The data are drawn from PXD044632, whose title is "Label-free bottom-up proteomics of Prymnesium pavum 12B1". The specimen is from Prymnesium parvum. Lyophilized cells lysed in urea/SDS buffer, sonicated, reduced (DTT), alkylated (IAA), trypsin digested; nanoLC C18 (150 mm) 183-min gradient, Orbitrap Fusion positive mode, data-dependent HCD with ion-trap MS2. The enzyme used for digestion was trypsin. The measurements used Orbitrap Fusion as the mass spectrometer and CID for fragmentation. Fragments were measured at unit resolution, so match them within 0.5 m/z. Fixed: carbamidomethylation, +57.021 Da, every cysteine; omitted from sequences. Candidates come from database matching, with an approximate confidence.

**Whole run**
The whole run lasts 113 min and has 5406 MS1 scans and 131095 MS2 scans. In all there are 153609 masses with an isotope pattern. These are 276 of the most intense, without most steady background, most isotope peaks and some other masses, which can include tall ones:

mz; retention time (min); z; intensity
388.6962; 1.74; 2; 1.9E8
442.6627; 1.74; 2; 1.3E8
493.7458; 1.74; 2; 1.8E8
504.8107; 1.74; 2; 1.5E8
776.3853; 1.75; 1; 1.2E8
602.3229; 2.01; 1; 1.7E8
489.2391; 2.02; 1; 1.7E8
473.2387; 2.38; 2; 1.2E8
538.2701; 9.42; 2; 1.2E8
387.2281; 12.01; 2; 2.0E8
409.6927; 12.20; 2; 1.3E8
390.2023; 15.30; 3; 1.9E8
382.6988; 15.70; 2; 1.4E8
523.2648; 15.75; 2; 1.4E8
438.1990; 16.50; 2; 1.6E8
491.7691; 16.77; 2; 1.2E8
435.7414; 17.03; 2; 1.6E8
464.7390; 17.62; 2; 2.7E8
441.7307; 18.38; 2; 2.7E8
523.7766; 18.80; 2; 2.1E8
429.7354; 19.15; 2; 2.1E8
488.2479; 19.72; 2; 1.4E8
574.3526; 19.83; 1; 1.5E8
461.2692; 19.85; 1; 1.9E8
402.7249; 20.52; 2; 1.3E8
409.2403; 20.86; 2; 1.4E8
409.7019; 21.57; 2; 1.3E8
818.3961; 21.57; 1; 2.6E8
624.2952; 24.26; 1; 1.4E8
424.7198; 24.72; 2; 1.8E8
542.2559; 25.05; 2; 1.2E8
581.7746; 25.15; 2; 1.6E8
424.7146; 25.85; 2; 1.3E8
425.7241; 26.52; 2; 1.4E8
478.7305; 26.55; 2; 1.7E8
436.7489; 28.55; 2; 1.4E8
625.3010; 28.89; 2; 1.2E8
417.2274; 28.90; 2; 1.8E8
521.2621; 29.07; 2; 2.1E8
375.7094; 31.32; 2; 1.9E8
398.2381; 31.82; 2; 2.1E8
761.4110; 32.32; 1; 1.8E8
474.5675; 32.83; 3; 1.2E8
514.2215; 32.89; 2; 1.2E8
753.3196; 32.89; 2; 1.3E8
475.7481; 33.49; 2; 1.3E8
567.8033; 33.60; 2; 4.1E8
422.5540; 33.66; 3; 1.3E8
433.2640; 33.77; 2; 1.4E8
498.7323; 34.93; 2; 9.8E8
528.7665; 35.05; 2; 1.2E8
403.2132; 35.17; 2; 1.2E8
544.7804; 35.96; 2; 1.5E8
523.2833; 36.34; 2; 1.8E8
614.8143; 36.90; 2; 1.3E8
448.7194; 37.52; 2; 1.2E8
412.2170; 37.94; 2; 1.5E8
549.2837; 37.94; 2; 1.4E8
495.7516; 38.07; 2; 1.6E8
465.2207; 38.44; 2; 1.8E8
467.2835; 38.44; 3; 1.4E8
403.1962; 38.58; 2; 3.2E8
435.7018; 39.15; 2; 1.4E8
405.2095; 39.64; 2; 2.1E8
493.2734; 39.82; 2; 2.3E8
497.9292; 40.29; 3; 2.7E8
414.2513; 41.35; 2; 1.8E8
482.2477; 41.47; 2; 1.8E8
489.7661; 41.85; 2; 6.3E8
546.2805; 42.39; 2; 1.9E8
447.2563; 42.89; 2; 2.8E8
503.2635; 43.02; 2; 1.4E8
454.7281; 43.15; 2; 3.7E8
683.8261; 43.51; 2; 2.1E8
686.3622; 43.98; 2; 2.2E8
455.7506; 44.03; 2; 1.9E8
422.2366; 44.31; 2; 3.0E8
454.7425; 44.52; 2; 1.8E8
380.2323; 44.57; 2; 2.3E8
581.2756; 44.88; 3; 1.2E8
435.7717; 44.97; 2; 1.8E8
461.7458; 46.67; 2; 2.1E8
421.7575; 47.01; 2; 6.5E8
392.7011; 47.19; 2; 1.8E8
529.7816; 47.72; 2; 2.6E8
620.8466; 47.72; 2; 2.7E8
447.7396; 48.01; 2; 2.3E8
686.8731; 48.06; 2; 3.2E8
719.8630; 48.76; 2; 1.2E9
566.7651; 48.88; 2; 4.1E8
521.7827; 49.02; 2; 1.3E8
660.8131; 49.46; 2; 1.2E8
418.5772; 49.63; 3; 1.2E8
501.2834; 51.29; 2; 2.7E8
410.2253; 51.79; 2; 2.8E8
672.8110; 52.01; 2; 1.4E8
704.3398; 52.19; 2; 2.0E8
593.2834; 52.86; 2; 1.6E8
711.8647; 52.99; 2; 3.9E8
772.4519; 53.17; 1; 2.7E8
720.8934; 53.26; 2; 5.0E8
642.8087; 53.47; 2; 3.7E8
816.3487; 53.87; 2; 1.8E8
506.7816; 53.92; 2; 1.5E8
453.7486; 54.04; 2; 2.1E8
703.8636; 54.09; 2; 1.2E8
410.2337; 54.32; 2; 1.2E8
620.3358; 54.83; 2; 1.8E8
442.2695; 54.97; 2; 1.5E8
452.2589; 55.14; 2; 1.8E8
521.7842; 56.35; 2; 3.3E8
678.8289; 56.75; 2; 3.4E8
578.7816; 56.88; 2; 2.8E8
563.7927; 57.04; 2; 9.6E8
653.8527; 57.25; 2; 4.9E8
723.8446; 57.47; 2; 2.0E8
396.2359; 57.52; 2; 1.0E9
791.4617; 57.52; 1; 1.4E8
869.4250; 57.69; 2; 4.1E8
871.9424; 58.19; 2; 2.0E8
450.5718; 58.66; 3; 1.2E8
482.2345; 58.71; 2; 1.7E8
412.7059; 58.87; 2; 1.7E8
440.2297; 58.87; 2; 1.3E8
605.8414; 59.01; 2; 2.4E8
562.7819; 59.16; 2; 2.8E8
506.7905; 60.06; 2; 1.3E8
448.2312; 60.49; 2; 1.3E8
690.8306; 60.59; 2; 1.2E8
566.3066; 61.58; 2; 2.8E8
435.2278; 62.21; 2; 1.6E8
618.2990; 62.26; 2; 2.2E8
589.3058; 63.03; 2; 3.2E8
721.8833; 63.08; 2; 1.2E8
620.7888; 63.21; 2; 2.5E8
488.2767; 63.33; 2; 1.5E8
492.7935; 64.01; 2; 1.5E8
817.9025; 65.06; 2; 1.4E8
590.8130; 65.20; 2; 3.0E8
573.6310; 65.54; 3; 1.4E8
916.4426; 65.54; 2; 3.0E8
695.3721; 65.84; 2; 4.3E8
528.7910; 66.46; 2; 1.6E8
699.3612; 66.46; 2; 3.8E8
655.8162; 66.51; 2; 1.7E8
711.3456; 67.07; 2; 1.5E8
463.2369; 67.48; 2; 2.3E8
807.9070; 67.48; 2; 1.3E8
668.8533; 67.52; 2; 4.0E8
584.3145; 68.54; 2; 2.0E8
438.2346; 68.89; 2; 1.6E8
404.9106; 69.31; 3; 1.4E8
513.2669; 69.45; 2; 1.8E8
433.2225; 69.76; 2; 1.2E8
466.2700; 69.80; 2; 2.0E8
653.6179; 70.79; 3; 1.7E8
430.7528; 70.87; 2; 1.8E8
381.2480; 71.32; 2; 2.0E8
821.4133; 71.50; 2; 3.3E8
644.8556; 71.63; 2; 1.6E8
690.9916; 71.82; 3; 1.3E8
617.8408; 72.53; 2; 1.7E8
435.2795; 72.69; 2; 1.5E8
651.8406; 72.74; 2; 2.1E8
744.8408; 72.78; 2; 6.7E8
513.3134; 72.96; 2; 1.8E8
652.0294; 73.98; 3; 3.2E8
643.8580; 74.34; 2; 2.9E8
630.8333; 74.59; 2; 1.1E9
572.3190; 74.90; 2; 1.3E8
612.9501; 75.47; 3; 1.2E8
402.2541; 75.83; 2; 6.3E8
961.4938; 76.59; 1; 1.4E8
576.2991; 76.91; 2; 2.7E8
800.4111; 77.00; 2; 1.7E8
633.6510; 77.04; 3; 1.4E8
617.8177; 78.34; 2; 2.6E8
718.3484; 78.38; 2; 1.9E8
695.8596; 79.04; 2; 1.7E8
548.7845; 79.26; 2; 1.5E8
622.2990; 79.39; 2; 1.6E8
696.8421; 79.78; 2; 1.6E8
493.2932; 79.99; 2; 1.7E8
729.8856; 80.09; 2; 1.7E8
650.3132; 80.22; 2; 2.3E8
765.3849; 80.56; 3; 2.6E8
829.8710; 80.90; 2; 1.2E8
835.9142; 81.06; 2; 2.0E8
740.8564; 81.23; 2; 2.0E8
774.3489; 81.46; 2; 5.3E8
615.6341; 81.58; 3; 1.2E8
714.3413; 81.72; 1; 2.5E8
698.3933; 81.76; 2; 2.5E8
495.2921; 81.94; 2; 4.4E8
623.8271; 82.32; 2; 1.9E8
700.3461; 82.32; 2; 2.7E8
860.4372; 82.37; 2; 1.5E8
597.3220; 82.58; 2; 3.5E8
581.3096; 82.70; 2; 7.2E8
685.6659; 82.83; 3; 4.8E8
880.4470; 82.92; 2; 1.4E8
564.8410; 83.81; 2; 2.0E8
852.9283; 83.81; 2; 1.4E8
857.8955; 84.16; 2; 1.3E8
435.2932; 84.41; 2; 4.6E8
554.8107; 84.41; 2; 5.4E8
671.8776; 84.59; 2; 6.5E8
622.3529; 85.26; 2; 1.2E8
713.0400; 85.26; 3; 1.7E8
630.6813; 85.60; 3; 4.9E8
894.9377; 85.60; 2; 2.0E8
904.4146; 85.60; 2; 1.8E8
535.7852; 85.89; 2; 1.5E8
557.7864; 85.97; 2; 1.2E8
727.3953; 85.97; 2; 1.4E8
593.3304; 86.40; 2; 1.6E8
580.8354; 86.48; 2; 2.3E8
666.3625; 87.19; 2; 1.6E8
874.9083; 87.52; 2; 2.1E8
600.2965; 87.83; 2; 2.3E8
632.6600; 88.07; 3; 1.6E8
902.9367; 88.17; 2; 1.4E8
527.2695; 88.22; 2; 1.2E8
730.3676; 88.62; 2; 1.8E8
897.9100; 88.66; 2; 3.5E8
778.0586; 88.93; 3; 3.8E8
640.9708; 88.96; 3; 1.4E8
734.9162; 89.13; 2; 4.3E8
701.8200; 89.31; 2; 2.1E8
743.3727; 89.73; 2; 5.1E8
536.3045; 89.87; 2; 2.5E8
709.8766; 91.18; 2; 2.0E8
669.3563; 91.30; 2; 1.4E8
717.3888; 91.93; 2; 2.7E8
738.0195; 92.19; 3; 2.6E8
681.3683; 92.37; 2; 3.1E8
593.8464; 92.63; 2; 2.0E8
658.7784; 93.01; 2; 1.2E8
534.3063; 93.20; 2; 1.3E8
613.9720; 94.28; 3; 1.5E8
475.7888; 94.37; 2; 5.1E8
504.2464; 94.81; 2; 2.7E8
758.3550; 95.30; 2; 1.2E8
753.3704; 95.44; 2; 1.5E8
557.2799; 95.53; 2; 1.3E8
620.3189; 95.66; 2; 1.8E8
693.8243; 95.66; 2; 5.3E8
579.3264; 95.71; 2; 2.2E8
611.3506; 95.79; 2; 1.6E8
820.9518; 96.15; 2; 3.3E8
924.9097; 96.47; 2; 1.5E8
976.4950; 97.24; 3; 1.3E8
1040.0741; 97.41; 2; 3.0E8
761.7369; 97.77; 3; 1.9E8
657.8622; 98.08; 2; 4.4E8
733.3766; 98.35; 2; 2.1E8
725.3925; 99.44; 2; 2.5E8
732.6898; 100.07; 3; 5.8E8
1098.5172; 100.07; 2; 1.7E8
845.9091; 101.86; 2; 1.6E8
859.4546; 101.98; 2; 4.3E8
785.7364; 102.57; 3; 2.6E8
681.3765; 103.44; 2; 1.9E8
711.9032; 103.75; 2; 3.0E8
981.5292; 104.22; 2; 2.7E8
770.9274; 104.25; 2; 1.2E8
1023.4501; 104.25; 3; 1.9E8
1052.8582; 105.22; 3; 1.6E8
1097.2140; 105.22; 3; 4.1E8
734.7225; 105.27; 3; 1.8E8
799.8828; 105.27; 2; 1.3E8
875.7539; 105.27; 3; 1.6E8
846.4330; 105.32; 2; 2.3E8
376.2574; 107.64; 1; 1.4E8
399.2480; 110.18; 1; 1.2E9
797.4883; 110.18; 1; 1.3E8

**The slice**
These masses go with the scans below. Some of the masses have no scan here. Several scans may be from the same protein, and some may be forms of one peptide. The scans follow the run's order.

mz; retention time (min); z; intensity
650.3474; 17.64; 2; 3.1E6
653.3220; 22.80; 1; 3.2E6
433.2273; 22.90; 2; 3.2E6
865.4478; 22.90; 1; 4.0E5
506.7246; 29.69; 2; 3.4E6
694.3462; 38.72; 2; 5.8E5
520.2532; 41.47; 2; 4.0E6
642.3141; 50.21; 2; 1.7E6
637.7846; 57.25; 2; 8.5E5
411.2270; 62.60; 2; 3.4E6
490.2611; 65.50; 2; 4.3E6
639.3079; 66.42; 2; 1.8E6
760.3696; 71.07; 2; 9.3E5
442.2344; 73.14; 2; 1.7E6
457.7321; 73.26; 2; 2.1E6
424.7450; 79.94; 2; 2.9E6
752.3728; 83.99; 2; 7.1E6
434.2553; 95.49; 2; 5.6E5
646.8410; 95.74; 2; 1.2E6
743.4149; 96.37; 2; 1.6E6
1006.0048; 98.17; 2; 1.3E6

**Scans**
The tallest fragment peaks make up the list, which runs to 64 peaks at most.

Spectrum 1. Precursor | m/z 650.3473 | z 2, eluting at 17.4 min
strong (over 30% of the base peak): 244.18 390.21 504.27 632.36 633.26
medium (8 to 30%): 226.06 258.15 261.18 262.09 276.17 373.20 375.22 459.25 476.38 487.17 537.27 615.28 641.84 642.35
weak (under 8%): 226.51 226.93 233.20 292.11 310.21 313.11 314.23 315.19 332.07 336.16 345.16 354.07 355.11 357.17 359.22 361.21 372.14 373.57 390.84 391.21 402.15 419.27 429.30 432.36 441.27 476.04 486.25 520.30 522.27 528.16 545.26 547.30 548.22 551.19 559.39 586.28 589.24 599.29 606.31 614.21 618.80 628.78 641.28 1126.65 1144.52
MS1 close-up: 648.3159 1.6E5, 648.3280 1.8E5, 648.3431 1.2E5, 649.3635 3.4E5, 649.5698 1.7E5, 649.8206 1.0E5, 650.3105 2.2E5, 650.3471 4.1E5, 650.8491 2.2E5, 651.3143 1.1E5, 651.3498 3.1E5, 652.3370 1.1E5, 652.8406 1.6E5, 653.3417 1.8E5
Interpretation: no confident match

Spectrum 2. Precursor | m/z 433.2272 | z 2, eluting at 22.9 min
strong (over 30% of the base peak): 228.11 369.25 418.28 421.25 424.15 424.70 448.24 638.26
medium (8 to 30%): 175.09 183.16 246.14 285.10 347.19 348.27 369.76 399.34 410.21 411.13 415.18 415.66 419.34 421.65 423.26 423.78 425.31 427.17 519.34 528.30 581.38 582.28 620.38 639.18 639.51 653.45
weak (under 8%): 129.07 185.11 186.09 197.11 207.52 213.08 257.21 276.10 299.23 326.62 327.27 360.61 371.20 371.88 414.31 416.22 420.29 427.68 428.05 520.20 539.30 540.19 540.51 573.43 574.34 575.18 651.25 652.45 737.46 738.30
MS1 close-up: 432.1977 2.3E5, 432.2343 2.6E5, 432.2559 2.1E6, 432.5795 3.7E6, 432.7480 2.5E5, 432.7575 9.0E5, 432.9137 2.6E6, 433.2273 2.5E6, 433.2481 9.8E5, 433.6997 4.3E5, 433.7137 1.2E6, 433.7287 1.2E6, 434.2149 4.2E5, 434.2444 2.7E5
Interpretation: GAVGYATAR
Probability correct: 99%
Interpreted peaks: y1 (175.09); y2 (246.14); y3 (347.19); y4 (418.28); y5 (581.38); y6 (638.26); y7 (737.46); y7 2+ (369.25); b2 (129.07); b3 (228.11); b4 (285.10); b5 (448.24); b6 (519.34); b7 (620.38); prec-H2O 2+ (424.70); y4 isotope (419.34); b6 isotope (520.20); y5 isotope (582.28); y6 isotope (639.18)

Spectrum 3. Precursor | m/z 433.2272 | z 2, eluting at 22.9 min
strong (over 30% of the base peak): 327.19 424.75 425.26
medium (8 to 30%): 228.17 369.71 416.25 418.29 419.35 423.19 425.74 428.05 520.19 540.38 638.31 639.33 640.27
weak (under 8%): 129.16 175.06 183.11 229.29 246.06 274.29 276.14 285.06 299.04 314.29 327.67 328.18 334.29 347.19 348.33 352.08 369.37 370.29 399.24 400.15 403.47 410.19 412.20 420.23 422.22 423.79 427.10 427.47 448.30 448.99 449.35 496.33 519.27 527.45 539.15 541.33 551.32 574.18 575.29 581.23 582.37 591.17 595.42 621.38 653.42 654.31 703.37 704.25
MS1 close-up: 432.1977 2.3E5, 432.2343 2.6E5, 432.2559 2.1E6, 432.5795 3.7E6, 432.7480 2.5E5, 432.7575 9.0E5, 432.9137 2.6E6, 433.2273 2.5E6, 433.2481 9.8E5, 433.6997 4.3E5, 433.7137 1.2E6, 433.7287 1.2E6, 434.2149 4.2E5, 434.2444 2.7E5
Same precursor as scan 2 and at about the same time. The peaks in common include scan 2's b5, b6, y1, y2, y3, y4, y5 and y6.
Interpretation: GAVGYATAR
Probability correct: 99%
Interpreted peaks: y1 (175.06); y2 (246.06); y3 (347.19); y4 (418.29); y5 (581.23); y6 (638.31); b2 (129.16); b3 (228.17); b5 (448.30); b6 (519.27)

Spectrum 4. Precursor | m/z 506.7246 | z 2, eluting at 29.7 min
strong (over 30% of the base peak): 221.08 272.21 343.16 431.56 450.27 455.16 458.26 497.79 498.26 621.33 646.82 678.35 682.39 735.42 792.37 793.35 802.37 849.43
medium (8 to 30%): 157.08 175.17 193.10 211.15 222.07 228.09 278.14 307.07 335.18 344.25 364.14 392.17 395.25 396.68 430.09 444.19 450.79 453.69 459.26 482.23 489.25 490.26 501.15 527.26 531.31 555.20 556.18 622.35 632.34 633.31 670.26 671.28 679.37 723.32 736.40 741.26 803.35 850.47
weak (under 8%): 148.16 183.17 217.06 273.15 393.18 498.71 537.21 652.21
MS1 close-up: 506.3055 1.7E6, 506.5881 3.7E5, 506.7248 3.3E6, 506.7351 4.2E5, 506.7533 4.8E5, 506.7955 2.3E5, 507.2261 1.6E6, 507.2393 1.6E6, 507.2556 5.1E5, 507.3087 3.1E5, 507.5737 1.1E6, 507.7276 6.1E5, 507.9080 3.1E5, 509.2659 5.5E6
Interpretation: YGGGGYDAPR
Probability correct: 99%
Interpreted peaks: y1 (175.17); y2 (272.21); y3 (343.16); y4 (458.26); y5 (621.33); y6 (678.35); y7 (735.42); y8 (792.37); y8 2+ (396.68); y9 (849.43); b2 (221.08); b3 (278.14); b4 (335.18); b5 (392.17); b6 (555.20); b7 (670.26); b8 (741.26); y1-H2O (157.08); b6-H2O (537.21); b7-H2O (652.21); b8-H2O (723.32); a2 (193.10); a4 (307.07); a5 (364.14); a6 (527.26); prec-H2O 2+ (497.79); b5 isotope (393.18); y4 isotope (459.26); b6 isotope (556.18); y5 isotope (622.35); b7 isotope (671.28); y6 isotope (679.37); y7 isotope (736.40); y8 isotope (793.35); y9 isotope (850.47)

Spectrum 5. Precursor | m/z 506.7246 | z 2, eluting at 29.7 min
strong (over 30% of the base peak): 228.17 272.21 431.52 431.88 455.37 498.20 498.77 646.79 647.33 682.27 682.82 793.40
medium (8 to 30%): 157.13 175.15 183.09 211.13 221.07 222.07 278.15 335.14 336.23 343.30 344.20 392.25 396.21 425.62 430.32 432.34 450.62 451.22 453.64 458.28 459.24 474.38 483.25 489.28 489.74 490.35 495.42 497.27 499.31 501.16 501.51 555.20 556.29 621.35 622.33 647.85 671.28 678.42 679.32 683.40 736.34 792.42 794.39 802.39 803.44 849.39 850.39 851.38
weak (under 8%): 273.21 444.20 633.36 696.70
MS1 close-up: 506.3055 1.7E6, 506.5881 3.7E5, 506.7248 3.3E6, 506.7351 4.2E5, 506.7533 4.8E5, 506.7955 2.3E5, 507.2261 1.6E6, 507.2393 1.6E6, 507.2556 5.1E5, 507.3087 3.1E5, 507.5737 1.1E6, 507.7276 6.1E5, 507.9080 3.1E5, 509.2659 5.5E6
The same precursor as scan 4 and at about the same time. The peaks in common include scan 4's y1, y2, y3, y4, y5, y6, y8 and y9.
Interpretation: YGGGGYDAPR
Probability correct: 99%
Interpreted peaks: y1 (175.15); y2 (272.21); y3 (343.30); y4 (458.28); y5 (621.35); y6 (678.42); y8 (792.42); y9 (849.39); b2 (221.07); b3 (278.15); b4 (335.14); b5 (392.25); b6 (555.20); y1-H2O (157.13)

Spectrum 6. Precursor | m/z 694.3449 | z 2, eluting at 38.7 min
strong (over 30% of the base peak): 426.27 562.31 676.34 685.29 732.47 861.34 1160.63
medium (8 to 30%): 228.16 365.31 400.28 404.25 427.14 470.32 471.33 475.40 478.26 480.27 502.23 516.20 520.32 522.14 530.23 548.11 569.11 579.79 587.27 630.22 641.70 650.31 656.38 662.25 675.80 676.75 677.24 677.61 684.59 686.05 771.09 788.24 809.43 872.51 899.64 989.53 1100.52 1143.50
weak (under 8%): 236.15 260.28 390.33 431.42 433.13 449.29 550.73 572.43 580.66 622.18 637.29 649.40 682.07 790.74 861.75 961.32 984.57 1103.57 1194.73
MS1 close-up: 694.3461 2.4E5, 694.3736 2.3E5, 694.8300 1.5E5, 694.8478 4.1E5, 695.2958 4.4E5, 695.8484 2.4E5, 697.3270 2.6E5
Interpretation: NLGNQEGLSATQR
Probability correct: 99%
Interpreted peaks: y3 (404.25); y4 (475.40); y5 (562.31); y7 (732.47); y8 (861.34); y8 2+ (431.42); y9 (989.53); y10 (1103.57); y11 (1160.63); b2 (228.16); b6 (656.38); b10 (984.57); b8-NH3 (809.43); prec-H2O 2+ (685.29)

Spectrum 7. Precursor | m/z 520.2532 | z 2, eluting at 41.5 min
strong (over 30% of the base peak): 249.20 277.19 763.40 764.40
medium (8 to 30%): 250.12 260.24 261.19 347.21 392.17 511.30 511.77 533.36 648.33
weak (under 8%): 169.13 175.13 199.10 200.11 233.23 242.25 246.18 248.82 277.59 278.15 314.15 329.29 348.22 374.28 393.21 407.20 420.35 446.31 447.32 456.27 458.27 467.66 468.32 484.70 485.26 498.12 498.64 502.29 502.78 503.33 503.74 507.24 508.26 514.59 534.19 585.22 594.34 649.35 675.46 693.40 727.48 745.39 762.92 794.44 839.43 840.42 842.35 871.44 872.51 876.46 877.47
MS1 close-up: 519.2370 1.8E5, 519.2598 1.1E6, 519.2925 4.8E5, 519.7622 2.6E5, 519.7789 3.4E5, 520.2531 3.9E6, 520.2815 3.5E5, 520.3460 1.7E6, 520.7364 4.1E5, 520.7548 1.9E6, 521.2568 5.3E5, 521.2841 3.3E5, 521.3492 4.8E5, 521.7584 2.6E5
Interpretation: YLDDSVTAR
Probability correct: 99%
Interpreted peaks: y1 (175.13); y2 (246.18); y3 (347.21); y4 (446.31); y5 (533.36); y6 (648.33); y7 (763.40); y8 (876.46); b2 (277.19); b3 (392.17); b4 (507.24); b5 (594.34); b6 (693.40); y7-H2O (745.39); b3-H2O (374.28); a2 (249.20); prec-H2O 2+ (511.30); b3 isotope (393.21); y4 isotope (447.32); y5 isotope (534.19); y6 isotope (649.35); y7 isotope (764.40); y8 isotope (877.47)

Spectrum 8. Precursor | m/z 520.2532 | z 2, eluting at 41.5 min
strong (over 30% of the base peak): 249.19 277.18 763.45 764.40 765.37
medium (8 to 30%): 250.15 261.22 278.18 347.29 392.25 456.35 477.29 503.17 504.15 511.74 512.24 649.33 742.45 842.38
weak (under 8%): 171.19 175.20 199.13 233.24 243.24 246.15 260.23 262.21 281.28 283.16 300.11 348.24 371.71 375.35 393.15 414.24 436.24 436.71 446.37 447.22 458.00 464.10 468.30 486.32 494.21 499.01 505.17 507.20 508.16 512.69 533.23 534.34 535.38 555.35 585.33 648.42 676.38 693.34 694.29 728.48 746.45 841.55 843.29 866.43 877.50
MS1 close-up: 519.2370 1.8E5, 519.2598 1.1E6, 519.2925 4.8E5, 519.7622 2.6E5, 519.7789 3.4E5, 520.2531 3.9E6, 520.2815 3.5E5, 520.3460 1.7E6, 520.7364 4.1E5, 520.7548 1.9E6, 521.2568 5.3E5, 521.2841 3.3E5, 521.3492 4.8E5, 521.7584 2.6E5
The same precursor as scan 7 and at about the same time. Recurring here: scan 7's b4, b6, y1, y2, y3, y4, y6 and y7.
Interpretation: YLDDSVTAR
Probability correct: 99%
Interpreted peaks: y1 (175.20); y2 (246.15); y3 (347.29); y4 (446.37); y6 (648.42); y7 (763.45); b2 (277.18); b3 (392.25); b4 (507.20); b6 (693.34); y7-NH3 (746.45); a2 (249.19); prec-NH3 2+ (512.24)

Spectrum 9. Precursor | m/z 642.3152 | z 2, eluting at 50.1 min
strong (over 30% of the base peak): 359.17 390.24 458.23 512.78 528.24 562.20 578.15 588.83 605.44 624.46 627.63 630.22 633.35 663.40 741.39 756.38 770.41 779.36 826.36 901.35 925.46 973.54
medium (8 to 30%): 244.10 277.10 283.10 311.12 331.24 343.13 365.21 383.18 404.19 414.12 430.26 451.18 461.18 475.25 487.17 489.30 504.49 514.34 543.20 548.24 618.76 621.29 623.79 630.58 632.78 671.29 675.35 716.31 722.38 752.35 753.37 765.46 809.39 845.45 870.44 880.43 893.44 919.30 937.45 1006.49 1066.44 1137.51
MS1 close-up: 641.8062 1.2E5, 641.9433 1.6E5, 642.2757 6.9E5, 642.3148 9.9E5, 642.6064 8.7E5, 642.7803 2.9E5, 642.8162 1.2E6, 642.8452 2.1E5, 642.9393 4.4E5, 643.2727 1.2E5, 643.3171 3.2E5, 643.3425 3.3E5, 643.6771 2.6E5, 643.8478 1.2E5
Interpretation: GGMIVYTSAEQK
Probability correct: 99%
Interpreted peaks: y3 (404.19); y4 (475.25); y5 (562.20); y6 (663.40); y7 (826.36); y8 (925.46); b4 (359.17); b5 (458.23); b6 (621.29); b7 (722.38); b8 (809.39); b9 (880.43); b11 (1137.51); a4 (331.24); a5 (430.26); prec-H2O 2+ (633.35)

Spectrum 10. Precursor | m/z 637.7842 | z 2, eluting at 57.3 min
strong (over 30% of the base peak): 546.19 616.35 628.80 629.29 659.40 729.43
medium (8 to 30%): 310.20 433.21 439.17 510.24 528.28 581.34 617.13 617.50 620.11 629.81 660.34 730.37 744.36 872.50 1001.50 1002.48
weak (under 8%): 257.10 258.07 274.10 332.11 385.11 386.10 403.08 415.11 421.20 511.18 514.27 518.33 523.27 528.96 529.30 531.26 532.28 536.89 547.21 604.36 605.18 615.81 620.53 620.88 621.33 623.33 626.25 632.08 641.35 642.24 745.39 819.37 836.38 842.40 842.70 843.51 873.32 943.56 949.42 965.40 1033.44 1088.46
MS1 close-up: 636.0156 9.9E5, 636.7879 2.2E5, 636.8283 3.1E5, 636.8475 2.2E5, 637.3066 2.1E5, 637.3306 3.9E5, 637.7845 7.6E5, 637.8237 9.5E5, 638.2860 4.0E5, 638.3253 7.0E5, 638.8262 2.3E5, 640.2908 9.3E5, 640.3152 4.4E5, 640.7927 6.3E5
Interpretation: WSEQYAAEYK
Probability correct: 99%
Interpreted peaks: y2 (310.20); y3 (439.17); y4 (510.24); y5 (581.34); y6 (744.36); y7 (872.50); y8 (1001.50); y9 (1088.46); b2 (274.10); b3 (403.08); b4 (531.26); b7 (836.38); b8 (965.40); y3-H2O (421.20); b3-H2O (385.11); b4-NH3 (514.27); b7-NH3 (819.37); prec-H2O 2+ (628.80); y4 isotope (511.18); y6 isotope (745.39); y7 isotope (873.32); y8 isotope (1002.48)

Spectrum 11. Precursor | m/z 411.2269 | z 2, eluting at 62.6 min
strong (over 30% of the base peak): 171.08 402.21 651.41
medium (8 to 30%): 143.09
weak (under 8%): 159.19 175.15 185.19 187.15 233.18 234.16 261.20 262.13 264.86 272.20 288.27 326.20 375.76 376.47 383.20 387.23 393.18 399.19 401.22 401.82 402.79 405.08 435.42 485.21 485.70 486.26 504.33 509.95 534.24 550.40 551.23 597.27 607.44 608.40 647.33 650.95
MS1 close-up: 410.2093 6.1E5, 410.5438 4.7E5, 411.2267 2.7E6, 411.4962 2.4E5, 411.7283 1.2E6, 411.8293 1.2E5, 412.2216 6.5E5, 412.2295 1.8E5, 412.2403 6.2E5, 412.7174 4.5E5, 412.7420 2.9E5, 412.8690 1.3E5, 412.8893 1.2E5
Interpretation: AVTDFIR
Probability correct: 99%
Interpreted peaks: y1 (175.15); y2 (288.27); y3 (435.42); y4 (550.40); y5 (651.41); y5 2+ (326.20); b2 (171.08); b3 (272.20); b4 (387.23); b6 (647.33); a2 (143.09); prec-H2O 2+ (402.21); y4 isotope (551.23)

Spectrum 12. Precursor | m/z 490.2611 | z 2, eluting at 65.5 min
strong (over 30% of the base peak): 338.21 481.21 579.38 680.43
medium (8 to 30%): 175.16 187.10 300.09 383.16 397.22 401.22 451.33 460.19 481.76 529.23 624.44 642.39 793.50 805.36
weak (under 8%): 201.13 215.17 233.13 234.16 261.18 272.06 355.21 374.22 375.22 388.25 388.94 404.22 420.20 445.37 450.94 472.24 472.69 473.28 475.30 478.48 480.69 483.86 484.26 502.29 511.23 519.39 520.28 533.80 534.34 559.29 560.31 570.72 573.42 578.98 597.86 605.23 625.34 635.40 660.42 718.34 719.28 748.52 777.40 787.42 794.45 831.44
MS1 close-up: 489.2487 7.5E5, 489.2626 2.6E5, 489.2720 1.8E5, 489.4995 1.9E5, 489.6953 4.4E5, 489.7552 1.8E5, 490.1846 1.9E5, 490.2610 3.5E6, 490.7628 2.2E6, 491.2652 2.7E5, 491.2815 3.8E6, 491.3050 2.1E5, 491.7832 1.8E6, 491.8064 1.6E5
Interpretation: ADLTQLYR
Probability correct: 99%
Interpreted peaks: y1 (175.16); y2 (338.21); y3 (451.33); y4 (579.38); y5 (680.43); y6 (793.50); y6 2+ (397.22); b2 (187.10); b3 (300.09); b4 (401.22); b5 (529.23); b6 (642.39); b7 (805.36); b4-H2O (383.16); b5-H2O (511.23); b6-H2O (624.44); b7-H2O (787.42); prec-H2O 2+ (481.21); y6 isotope (794.45)

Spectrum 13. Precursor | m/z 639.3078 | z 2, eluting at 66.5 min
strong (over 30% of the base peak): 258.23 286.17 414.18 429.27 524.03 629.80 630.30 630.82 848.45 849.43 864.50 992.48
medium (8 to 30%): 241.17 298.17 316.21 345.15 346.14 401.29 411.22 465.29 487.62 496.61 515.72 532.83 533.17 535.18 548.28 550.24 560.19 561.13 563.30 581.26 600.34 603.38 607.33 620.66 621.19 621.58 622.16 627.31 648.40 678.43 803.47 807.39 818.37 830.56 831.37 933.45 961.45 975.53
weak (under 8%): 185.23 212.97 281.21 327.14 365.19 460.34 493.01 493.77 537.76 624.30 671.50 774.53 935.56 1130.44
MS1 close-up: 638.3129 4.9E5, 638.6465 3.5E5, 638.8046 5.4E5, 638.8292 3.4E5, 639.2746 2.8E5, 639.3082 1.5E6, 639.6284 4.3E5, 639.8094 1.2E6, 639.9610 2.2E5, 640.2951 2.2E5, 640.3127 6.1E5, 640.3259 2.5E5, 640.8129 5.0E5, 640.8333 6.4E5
Interpretation: WVQGEAFDPTK
Probability correct: 99%
Interpreted peaks: y3 (345.15); y4 (460.34); y5 (607.33); y6 (678.43); y7 (807.39); y8 (864.50); y9 (992.48); b2 (286.17); b3 (414.18); b5 (600.34); b6 (671.50); b7 (818.37); b8 (933.45); y3-H2O (327.14); a2 (258.23); prec-H2O 2+ (630.30)

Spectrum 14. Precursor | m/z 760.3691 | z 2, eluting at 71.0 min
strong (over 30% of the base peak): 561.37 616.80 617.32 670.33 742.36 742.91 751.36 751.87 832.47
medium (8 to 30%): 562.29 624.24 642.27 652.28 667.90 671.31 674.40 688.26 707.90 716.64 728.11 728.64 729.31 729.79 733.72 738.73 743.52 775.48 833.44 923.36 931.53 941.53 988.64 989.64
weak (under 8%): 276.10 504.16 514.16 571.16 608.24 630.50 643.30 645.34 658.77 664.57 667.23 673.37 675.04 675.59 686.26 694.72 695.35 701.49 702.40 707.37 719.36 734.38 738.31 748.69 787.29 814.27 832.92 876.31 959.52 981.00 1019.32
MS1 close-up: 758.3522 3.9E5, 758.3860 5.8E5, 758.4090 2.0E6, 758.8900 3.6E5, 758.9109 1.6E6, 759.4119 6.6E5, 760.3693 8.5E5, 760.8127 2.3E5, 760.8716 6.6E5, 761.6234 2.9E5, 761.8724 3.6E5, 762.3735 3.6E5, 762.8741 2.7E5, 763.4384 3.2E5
Interpretation: EGTPM(+15.99)GVGTIGDLTR
Probability correct: 99%
Interpreted peaks: y2 (276.10); y5 (561.37); y6 (674.40); y7 (775.48); y8 (832.47); y9 (931.53); y10 (988.64); y12 2+ (616.80); b7 (688.26); b10 (959.52); b5-H2O (514.16); b6-H2O (571.16); b7-H2O (670.33); b10-H2O (941.53); prec-H2O 2+ (751.36); y5 isotope (562.29); b7-H2O isotope (671.31); y10 isotope (989.64)

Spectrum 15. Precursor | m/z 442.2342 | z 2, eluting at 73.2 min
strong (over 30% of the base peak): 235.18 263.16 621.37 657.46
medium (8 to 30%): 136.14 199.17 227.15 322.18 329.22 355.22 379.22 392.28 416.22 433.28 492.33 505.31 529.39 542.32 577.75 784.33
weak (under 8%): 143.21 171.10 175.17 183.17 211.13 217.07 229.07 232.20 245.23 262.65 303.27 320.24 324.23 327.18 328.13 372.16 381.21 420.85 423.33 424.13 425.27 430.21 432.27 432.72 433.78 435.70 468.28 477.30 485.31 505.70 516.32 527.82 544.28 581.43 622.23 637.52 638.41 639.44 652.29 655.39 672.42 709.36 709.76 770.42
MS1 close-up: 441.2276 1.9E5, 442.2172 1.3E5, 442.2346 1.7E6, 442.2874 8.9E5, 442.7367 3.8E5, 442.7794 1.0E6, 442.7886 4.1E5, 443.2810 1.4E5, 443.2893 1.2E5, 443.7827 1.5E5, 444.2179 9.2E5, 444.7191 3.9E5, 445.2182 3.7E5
Interpretation: VYELFGR
Probability correct: 99%
Interpreted peaks: y1 (175.17); y2 (232.20); y3 (379.22); y4 (492.33); y5 (621.37); y6 (784.33); b2 (263.16); b3 (392.28); b4 (505.31); b5 (652.29); b6 (709.36); b2-H2O (245.23); a2 (235.18); prec-H2O 2+ (433.28); imm Y (136.14); y5 isotope (622.23)

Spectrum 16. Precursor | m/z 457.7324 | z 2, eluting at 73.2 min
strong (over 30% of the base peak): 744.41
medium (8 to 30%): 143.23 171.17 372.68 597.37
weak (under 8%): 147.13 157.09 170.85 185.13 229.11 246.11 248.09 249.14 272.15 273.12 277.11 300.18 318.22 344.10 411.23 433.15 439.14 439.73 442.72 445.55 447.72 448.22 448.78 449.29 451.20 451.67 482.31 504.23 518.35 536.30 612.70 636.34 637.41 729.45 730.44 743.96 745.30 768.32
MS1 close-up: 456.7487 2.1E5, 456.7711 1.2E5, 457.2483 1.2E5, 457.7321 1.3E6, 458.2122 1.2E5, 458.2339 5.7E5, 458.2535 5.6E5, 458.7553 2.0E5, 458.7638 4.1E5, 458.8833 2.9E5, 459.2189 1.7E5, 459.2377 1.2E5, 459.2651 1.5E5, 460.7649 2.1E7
Interpretation: GIFDAYTK
Probability correct: 99%
Interpreted peaks: y3 (411.23); y4 (482.31); y5 (597.37); y6 (744.41); y6 2+ (372.68); b2 (171.17); b3 (318.22); b4 (433.15); b5 (504.23); b7 (768.32); b3-H2O (300.18); a2 (143.23); prec-H2O 2+ (448.78); y6 isotope (745.30)

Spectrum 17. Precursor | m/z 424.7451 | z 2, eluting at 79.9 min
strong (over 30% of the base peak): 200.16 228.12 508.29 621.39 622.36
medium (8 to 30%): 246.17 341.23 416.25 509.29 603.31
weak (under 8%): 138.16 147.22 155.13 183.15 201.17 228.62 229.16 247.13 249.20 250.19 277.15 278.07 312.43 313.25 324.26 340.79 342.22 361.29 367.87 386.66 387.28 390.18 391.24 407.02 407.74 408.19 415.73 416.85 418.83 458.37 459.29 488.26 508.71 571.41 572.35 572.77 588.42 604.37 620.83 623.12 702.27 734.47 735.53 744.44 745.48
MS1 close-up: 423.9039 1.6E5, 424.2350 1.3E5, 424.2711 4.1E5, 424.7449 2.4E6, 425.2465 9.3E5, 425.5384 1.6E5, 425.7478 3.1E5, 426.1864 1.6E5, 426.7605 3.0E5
Interpretation: NLLFDVK
Probability correct: 99%
Interpreted peaks: y2 (246.17); y4 (508.29); y5 (621.39); b2 (228.12); b3 (341.23); b5 (603.31); a2 (200.16); a3 (313.25); prec-H2O 2+ (415.73); y5 isotope (622.36)

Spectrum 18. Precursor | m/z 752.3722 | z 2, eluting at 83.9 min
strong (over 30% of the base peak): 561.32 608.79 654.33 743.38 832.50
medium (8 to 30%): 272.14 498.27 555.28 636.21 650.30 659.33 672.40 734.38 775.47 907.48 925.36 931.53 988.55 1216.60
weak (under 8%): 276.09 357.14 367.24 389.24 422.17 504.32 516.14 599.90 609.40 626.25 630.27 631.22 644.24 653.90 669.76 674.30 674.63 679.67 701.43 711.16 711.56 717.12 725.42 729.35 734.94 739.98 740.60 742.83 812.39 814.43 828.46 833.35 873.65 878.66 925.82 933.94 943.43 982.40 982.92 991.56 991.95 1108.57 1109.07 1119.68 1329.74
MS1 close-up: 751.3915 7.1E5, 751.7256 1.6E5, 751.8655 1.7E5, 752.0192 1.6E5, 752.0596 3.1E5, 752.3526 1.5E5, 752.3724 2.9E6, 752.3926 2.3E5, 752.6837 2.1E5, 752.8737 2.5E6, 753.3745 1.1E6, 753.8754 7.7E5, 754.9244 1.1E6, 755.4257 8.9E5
Relative to scan 14, the neutral mass is about 15.99 Da lighter. Shared peaks include that scan's y2, y5, y6, y7, y8, y9 and y10. Shifted by that mass, divided by the ion's charge: scan 14's b7 to 672.40, b10 to 943.43, y12 2+ to 608.79.
Interpretation: EGTPMGVGTIGDLTR
Probability correct: 99%
Interpreted peaks: y2 (276.09); y3 (389.24); y4 (504.32); y5 (561.32); y6 (674.30); y7 (775.47); y8 (832.50); y9 (931.53); y10 (988.55); y11 (1119.68); y12 (1216.60); y12 2+ (608.79); y13 2+ (659.33); b5 (516.14); b7 (672.40); b8 (729.35); b10 (943.43); b14 (1329.74); y8-H2O (814.43); y13-H2O 2+ (650.30); b4-H2O (367.24); b5-H2O (498.27); b6-H2O (555.28); b7-H2O (654.33); b9-H2O (812.39); b10-H2O (925.36); b11-H2O (982.40); a4 (357.14); prec-H2O 2+ (743.38); y8 isotope (833.35)

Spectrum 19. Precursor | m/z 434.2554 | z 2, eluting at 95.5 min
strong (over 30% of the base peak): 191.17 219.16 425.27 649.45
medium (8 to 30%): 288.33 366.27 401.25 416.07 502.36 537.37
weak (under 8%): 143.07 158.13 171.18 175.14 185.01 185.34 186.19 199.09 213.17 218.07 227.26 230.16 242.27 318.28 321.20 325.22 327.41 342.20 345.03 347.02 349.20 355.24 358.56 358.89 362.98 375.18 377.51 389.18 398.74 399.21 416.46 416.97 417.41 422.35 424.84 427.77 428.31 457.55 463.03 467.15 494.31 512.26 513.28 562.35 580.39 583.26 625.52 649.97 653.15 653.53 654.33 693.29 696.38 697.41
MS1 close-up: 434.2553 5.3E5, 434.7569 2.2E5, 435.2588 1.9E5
Interpretation: AFFTLLR
Probability correct: 99%
Interpreted peaks: y1 (175.14); y2 (288.33); y3 (401.25); y4 (502.36); y5 (649.45); y5 2+ (325.22); y6 2+ (398.74); b2 (219.16); b3 (366.27); b5 (580.39); y1-NH3 (158.13); b5-H2O (562.35); a2 (191.17); prec-H2O 2+ (425.27)

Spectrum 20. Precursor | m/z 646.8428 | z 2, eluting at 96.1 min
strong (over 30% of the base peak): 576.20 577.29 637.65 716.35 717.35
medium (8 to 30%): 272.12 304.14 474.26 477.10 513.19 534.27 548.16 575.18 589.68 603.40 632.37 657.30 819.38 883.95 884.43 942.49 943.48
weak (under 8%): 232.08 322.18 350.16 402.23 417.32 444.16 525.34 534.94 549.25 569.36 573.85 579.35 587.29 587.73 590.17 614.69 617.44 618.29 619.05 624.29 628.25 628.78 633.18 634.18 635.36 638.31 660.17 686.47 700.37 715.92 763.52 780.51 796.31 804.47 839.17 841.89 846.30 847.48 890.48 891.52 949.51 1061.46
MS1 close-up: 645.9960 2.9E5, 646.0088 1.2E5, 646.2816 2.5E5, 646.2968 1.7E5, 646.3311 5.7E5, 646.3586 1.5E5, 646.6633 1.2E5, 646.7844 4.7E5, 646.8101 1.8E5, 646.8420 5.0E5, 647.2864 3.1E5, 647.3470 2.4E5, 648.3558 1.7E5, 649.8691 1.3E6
Interpretation: AASDTFLLEIGR
Probability correct: 95%
Interpreted peaks: y2 (232.08); y4 (474.26); y5 (587.29); y6 (700.37); y10 2+ (576.20); b8 (819.38); b10 (1061.46); y5-H2O (569.36); b6-H2O (575.18); prec-H2O 2+ (637.65)

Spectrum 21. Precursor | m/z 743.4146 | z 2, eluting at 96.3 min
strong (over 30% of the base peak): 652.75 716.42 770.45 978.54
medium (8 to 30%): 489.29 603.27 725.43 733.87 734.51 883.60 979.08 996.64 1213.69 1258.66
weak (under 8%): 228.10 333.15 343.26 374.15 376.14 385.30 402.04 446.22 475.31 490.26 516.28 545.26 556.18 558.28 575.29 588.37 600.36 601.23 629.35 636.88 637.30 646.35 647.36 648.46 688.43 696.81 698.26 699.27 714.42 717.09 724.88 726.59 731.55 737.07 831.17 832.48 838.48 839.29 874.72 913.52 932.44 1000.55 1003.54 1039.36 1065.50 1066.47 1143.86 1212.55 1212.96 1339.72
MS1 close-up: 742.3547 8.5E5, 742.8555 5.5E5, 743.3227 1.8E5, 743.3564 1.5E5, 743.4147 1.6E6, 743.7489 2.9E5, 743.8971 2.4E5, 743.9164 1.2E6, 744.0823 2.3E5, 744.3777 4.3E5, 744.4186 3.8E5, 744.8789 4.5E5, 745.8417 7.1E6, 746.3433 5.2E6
Interpretation: VQDFLIPVDAAVAK
Probability correct: 90%
Interpreted peaks: y8 (770.45); y9 (883.60); y10 (996.64); y12 (1258.66); b2 (228.10); b3 (343.26); b5 (603.27); b6 (716.42); b13 (1339.72); a5 (575.29); a6 (688.43); prec-H2O 2+ (734.51)

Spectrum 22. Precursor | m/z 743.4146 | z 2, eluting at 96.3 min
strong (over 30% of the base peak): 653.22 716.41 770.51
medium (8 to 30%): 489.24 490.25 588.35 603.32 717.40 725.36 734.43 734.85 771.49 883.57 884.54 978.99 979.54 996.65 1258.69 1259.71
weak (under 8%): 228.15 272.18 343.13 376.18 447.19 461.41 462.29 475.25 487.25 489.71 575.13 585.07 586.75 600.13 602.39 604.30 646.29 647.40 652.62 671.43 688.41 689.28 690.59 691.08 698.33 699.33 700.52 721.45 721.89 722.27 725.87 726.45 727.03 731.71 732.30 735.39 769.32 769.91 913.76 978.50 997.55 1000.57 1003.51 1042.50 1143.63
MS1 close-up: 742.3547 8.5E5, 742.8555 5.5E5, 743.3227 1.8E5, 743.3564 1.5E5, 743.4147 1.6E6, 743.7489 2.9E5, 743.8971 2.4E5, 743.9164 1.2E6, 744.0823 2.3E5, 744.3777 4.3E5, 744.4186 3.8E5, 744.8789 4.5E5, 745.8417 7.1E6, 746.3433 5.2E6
The same precursor as scan 21 and at about the same time. Shared peaks include scan 21's b2, b3, b5, b6, y8, y9, y10 and y12.
Interpretation: VQDFLIPVDAAVAK
Probability correct: 90%
Interpreted peaks: y8 (770.51); y9 (883.57); y10 (996.65); y11 (1143.63); y12 (1258.69); b2 (228.15); b3 (343.13); b4 (490.25); b5 (603.32); b6 (716.41); y10-NH3 (979.54); b6-H2O (698.33); a4 (462.29); a6 (688.41); prec-H2O 2+ (734.43); b5 isotope (604.30); b6 isotope (717.40); y8 isotope (771.49); y9 isotope (884.54); y10 isotope (997.55); y12 isotope (1259.71)

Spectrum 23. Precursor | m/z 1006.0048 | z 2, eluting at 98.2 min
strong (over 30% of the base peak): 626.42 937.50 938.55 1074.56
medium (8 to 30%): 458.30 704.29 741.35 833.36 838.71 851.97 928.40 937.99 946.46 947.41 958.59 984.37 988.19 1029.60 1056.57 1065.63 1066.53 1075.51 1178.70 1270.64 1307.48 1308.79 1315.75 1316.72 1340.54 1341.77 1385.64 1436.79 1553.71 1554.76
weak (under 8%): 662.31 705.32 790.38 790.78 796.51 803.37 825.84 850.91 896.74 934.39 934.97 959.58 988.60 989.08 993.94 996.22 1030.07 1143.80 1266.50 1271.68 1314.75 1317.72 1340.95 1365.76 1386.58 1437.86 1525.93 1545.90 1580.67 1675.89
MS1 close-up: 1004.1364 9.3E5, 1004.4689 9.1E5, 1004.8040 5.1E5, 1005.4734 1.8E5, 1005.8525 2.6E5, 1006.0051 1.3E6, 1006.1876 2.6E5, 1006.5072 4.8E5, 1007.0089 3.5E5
Interpretation: ADLGEAFELQPVDPAPSVR
Probability correct: 90%
Interpreted peaks: y4 (458.30); y6 (626.42); y7 (741.35); y9 (937.50); y10 (1065.63); y11 (1178.70); y14 (1525.93); b7 (704.29); b8 (833.36); b9 (946.46); b10 (1074.56); b12 (1270.64); b13 (1385.64); b15 (1553.71); y13-H2O (1436.79); b9-H2O (928.40); b10-H2O (1056.57); b7 isotope (705.32); b9 isotope (947.41); y10 isotope (1066.53); b10 isotope (1075.51); b12 isotope (1271.68); b13 isotope (1386.58); y13-H2O isotope (1437.86); b15 isotope (1554.76)

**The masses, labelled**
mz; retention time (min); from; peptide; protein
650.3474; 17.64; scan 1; unlabelled; -
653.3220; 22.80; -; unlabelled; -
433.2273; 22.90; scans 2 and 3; GAVGYATAR; Ketoreductase domain-containing protein (A0AB34JBM1)
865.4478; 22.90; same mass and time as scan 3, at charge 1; GAVGYATAR; Ketoreductase domain-containing protein (A0AB34JBM1)
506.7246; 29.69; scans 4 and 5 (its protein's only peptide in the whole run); YGGGGYDAPR; C3H1-type domain-containing protein (A0AB34JPR5) (rests on one peptide)
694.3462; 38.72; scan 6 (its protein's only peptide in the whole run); NLGNQEGLSATQR; Small EDRK-rich factor-like N-terminal domain-containing protein (A0AB34J0Q3) (rests on one peptide)
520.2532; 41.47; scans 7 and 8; YLDDSVTAR; SSD domain-containing protein (A0AB34IXM0)
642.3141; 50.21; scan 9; GGMIVYTSAEQK; glucan 1,3-beta-glucosidase (A0AB34J4B8)
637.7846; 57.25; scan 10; WSEQYAAEYK; Uncharacterized protein (A0AB34J6F8)
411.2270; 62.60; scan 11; AVTDFIR; glucan 1,3-beta-glucosidase (A0AB34J4B8)
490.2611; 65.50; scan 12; ADLTQLYR; glucan 1,3-beta-glucosidase (A0AB34J4B8)
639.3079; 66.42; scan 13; WVQGEAFDPTK; Uncharacterized protein (A0AB34J6F8)
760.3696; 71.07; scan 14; EGTPM(+15.99)GVGTIGDLTR; glucan 1,3-beta-glucosidase (A0AB34J4B8)
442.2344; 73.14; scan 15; VYELFGR; Uncharacterized protein (A0AB34J6F8)
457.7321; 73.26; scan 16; GIFDAYTK; SSD domain-containing protein (A0AB34IXM0)
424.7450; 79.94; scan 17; NLLFDVK; Ketoreductase domain-containing protein (A0AB34JBM1)
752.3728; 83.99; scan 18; EGTPMGVGTIGDLTR; glucan 1,3-beta-glucosidase (A0AB34J4B8)
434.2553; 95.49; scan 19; AFFTLLR; Uncharacterized protein (A0AB34J612)
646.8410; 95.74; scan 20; AASDTFLLEIGR; SSD domain-containing protein (A0AB34IXM0)
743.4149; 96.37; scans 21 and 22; VQDFLIPVDAAVAK; Uncharacterized protein (A0AB34J612)
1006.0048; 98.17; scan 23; ADLGEAFELQPVDPAPSVR; Uncharacterized protein (A0AB34J612)

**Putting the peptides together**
- Scans 2, 3 and 17: 2 peptides of Ketoreductase domain-containing protein (AB1Y20_002393, A0AB34JBM1). These scans cover residues 198-206 and 215-221 of its 333 residues.
- Scans 7, 8, 16 and 20: 3 peptides of SSD domain-containing protein (AB1Y20_007682, A0AB34IXM0). These scans cover residues 648-656, 863-874 and 1161-1168 of its 1558 residues.
- Scans 9, 11, 12, 14 and 18: 4 peptides of glucan 1,3-beta-glucosidase (AB1Y20_005445, A0AB34J4B8). These scans cover residues 240-254, 349-355, 401-412 and 437-444 of its 525 residues.
- Scans 10, 13 and 15: 3 peptides of Uncharacterized protein (AB1Y20_004053, A0AB34J6F8). These scans cover residues 132-138, 259-269 and 349-358 of its 365 residues.
- Scans 19, 21, 22 and 23: 3 peptides of Uncharacterized protein (AB1Y20_003898, A0AB34J612). These scans cover residues 16-36 and 170-188 of its 244 residues.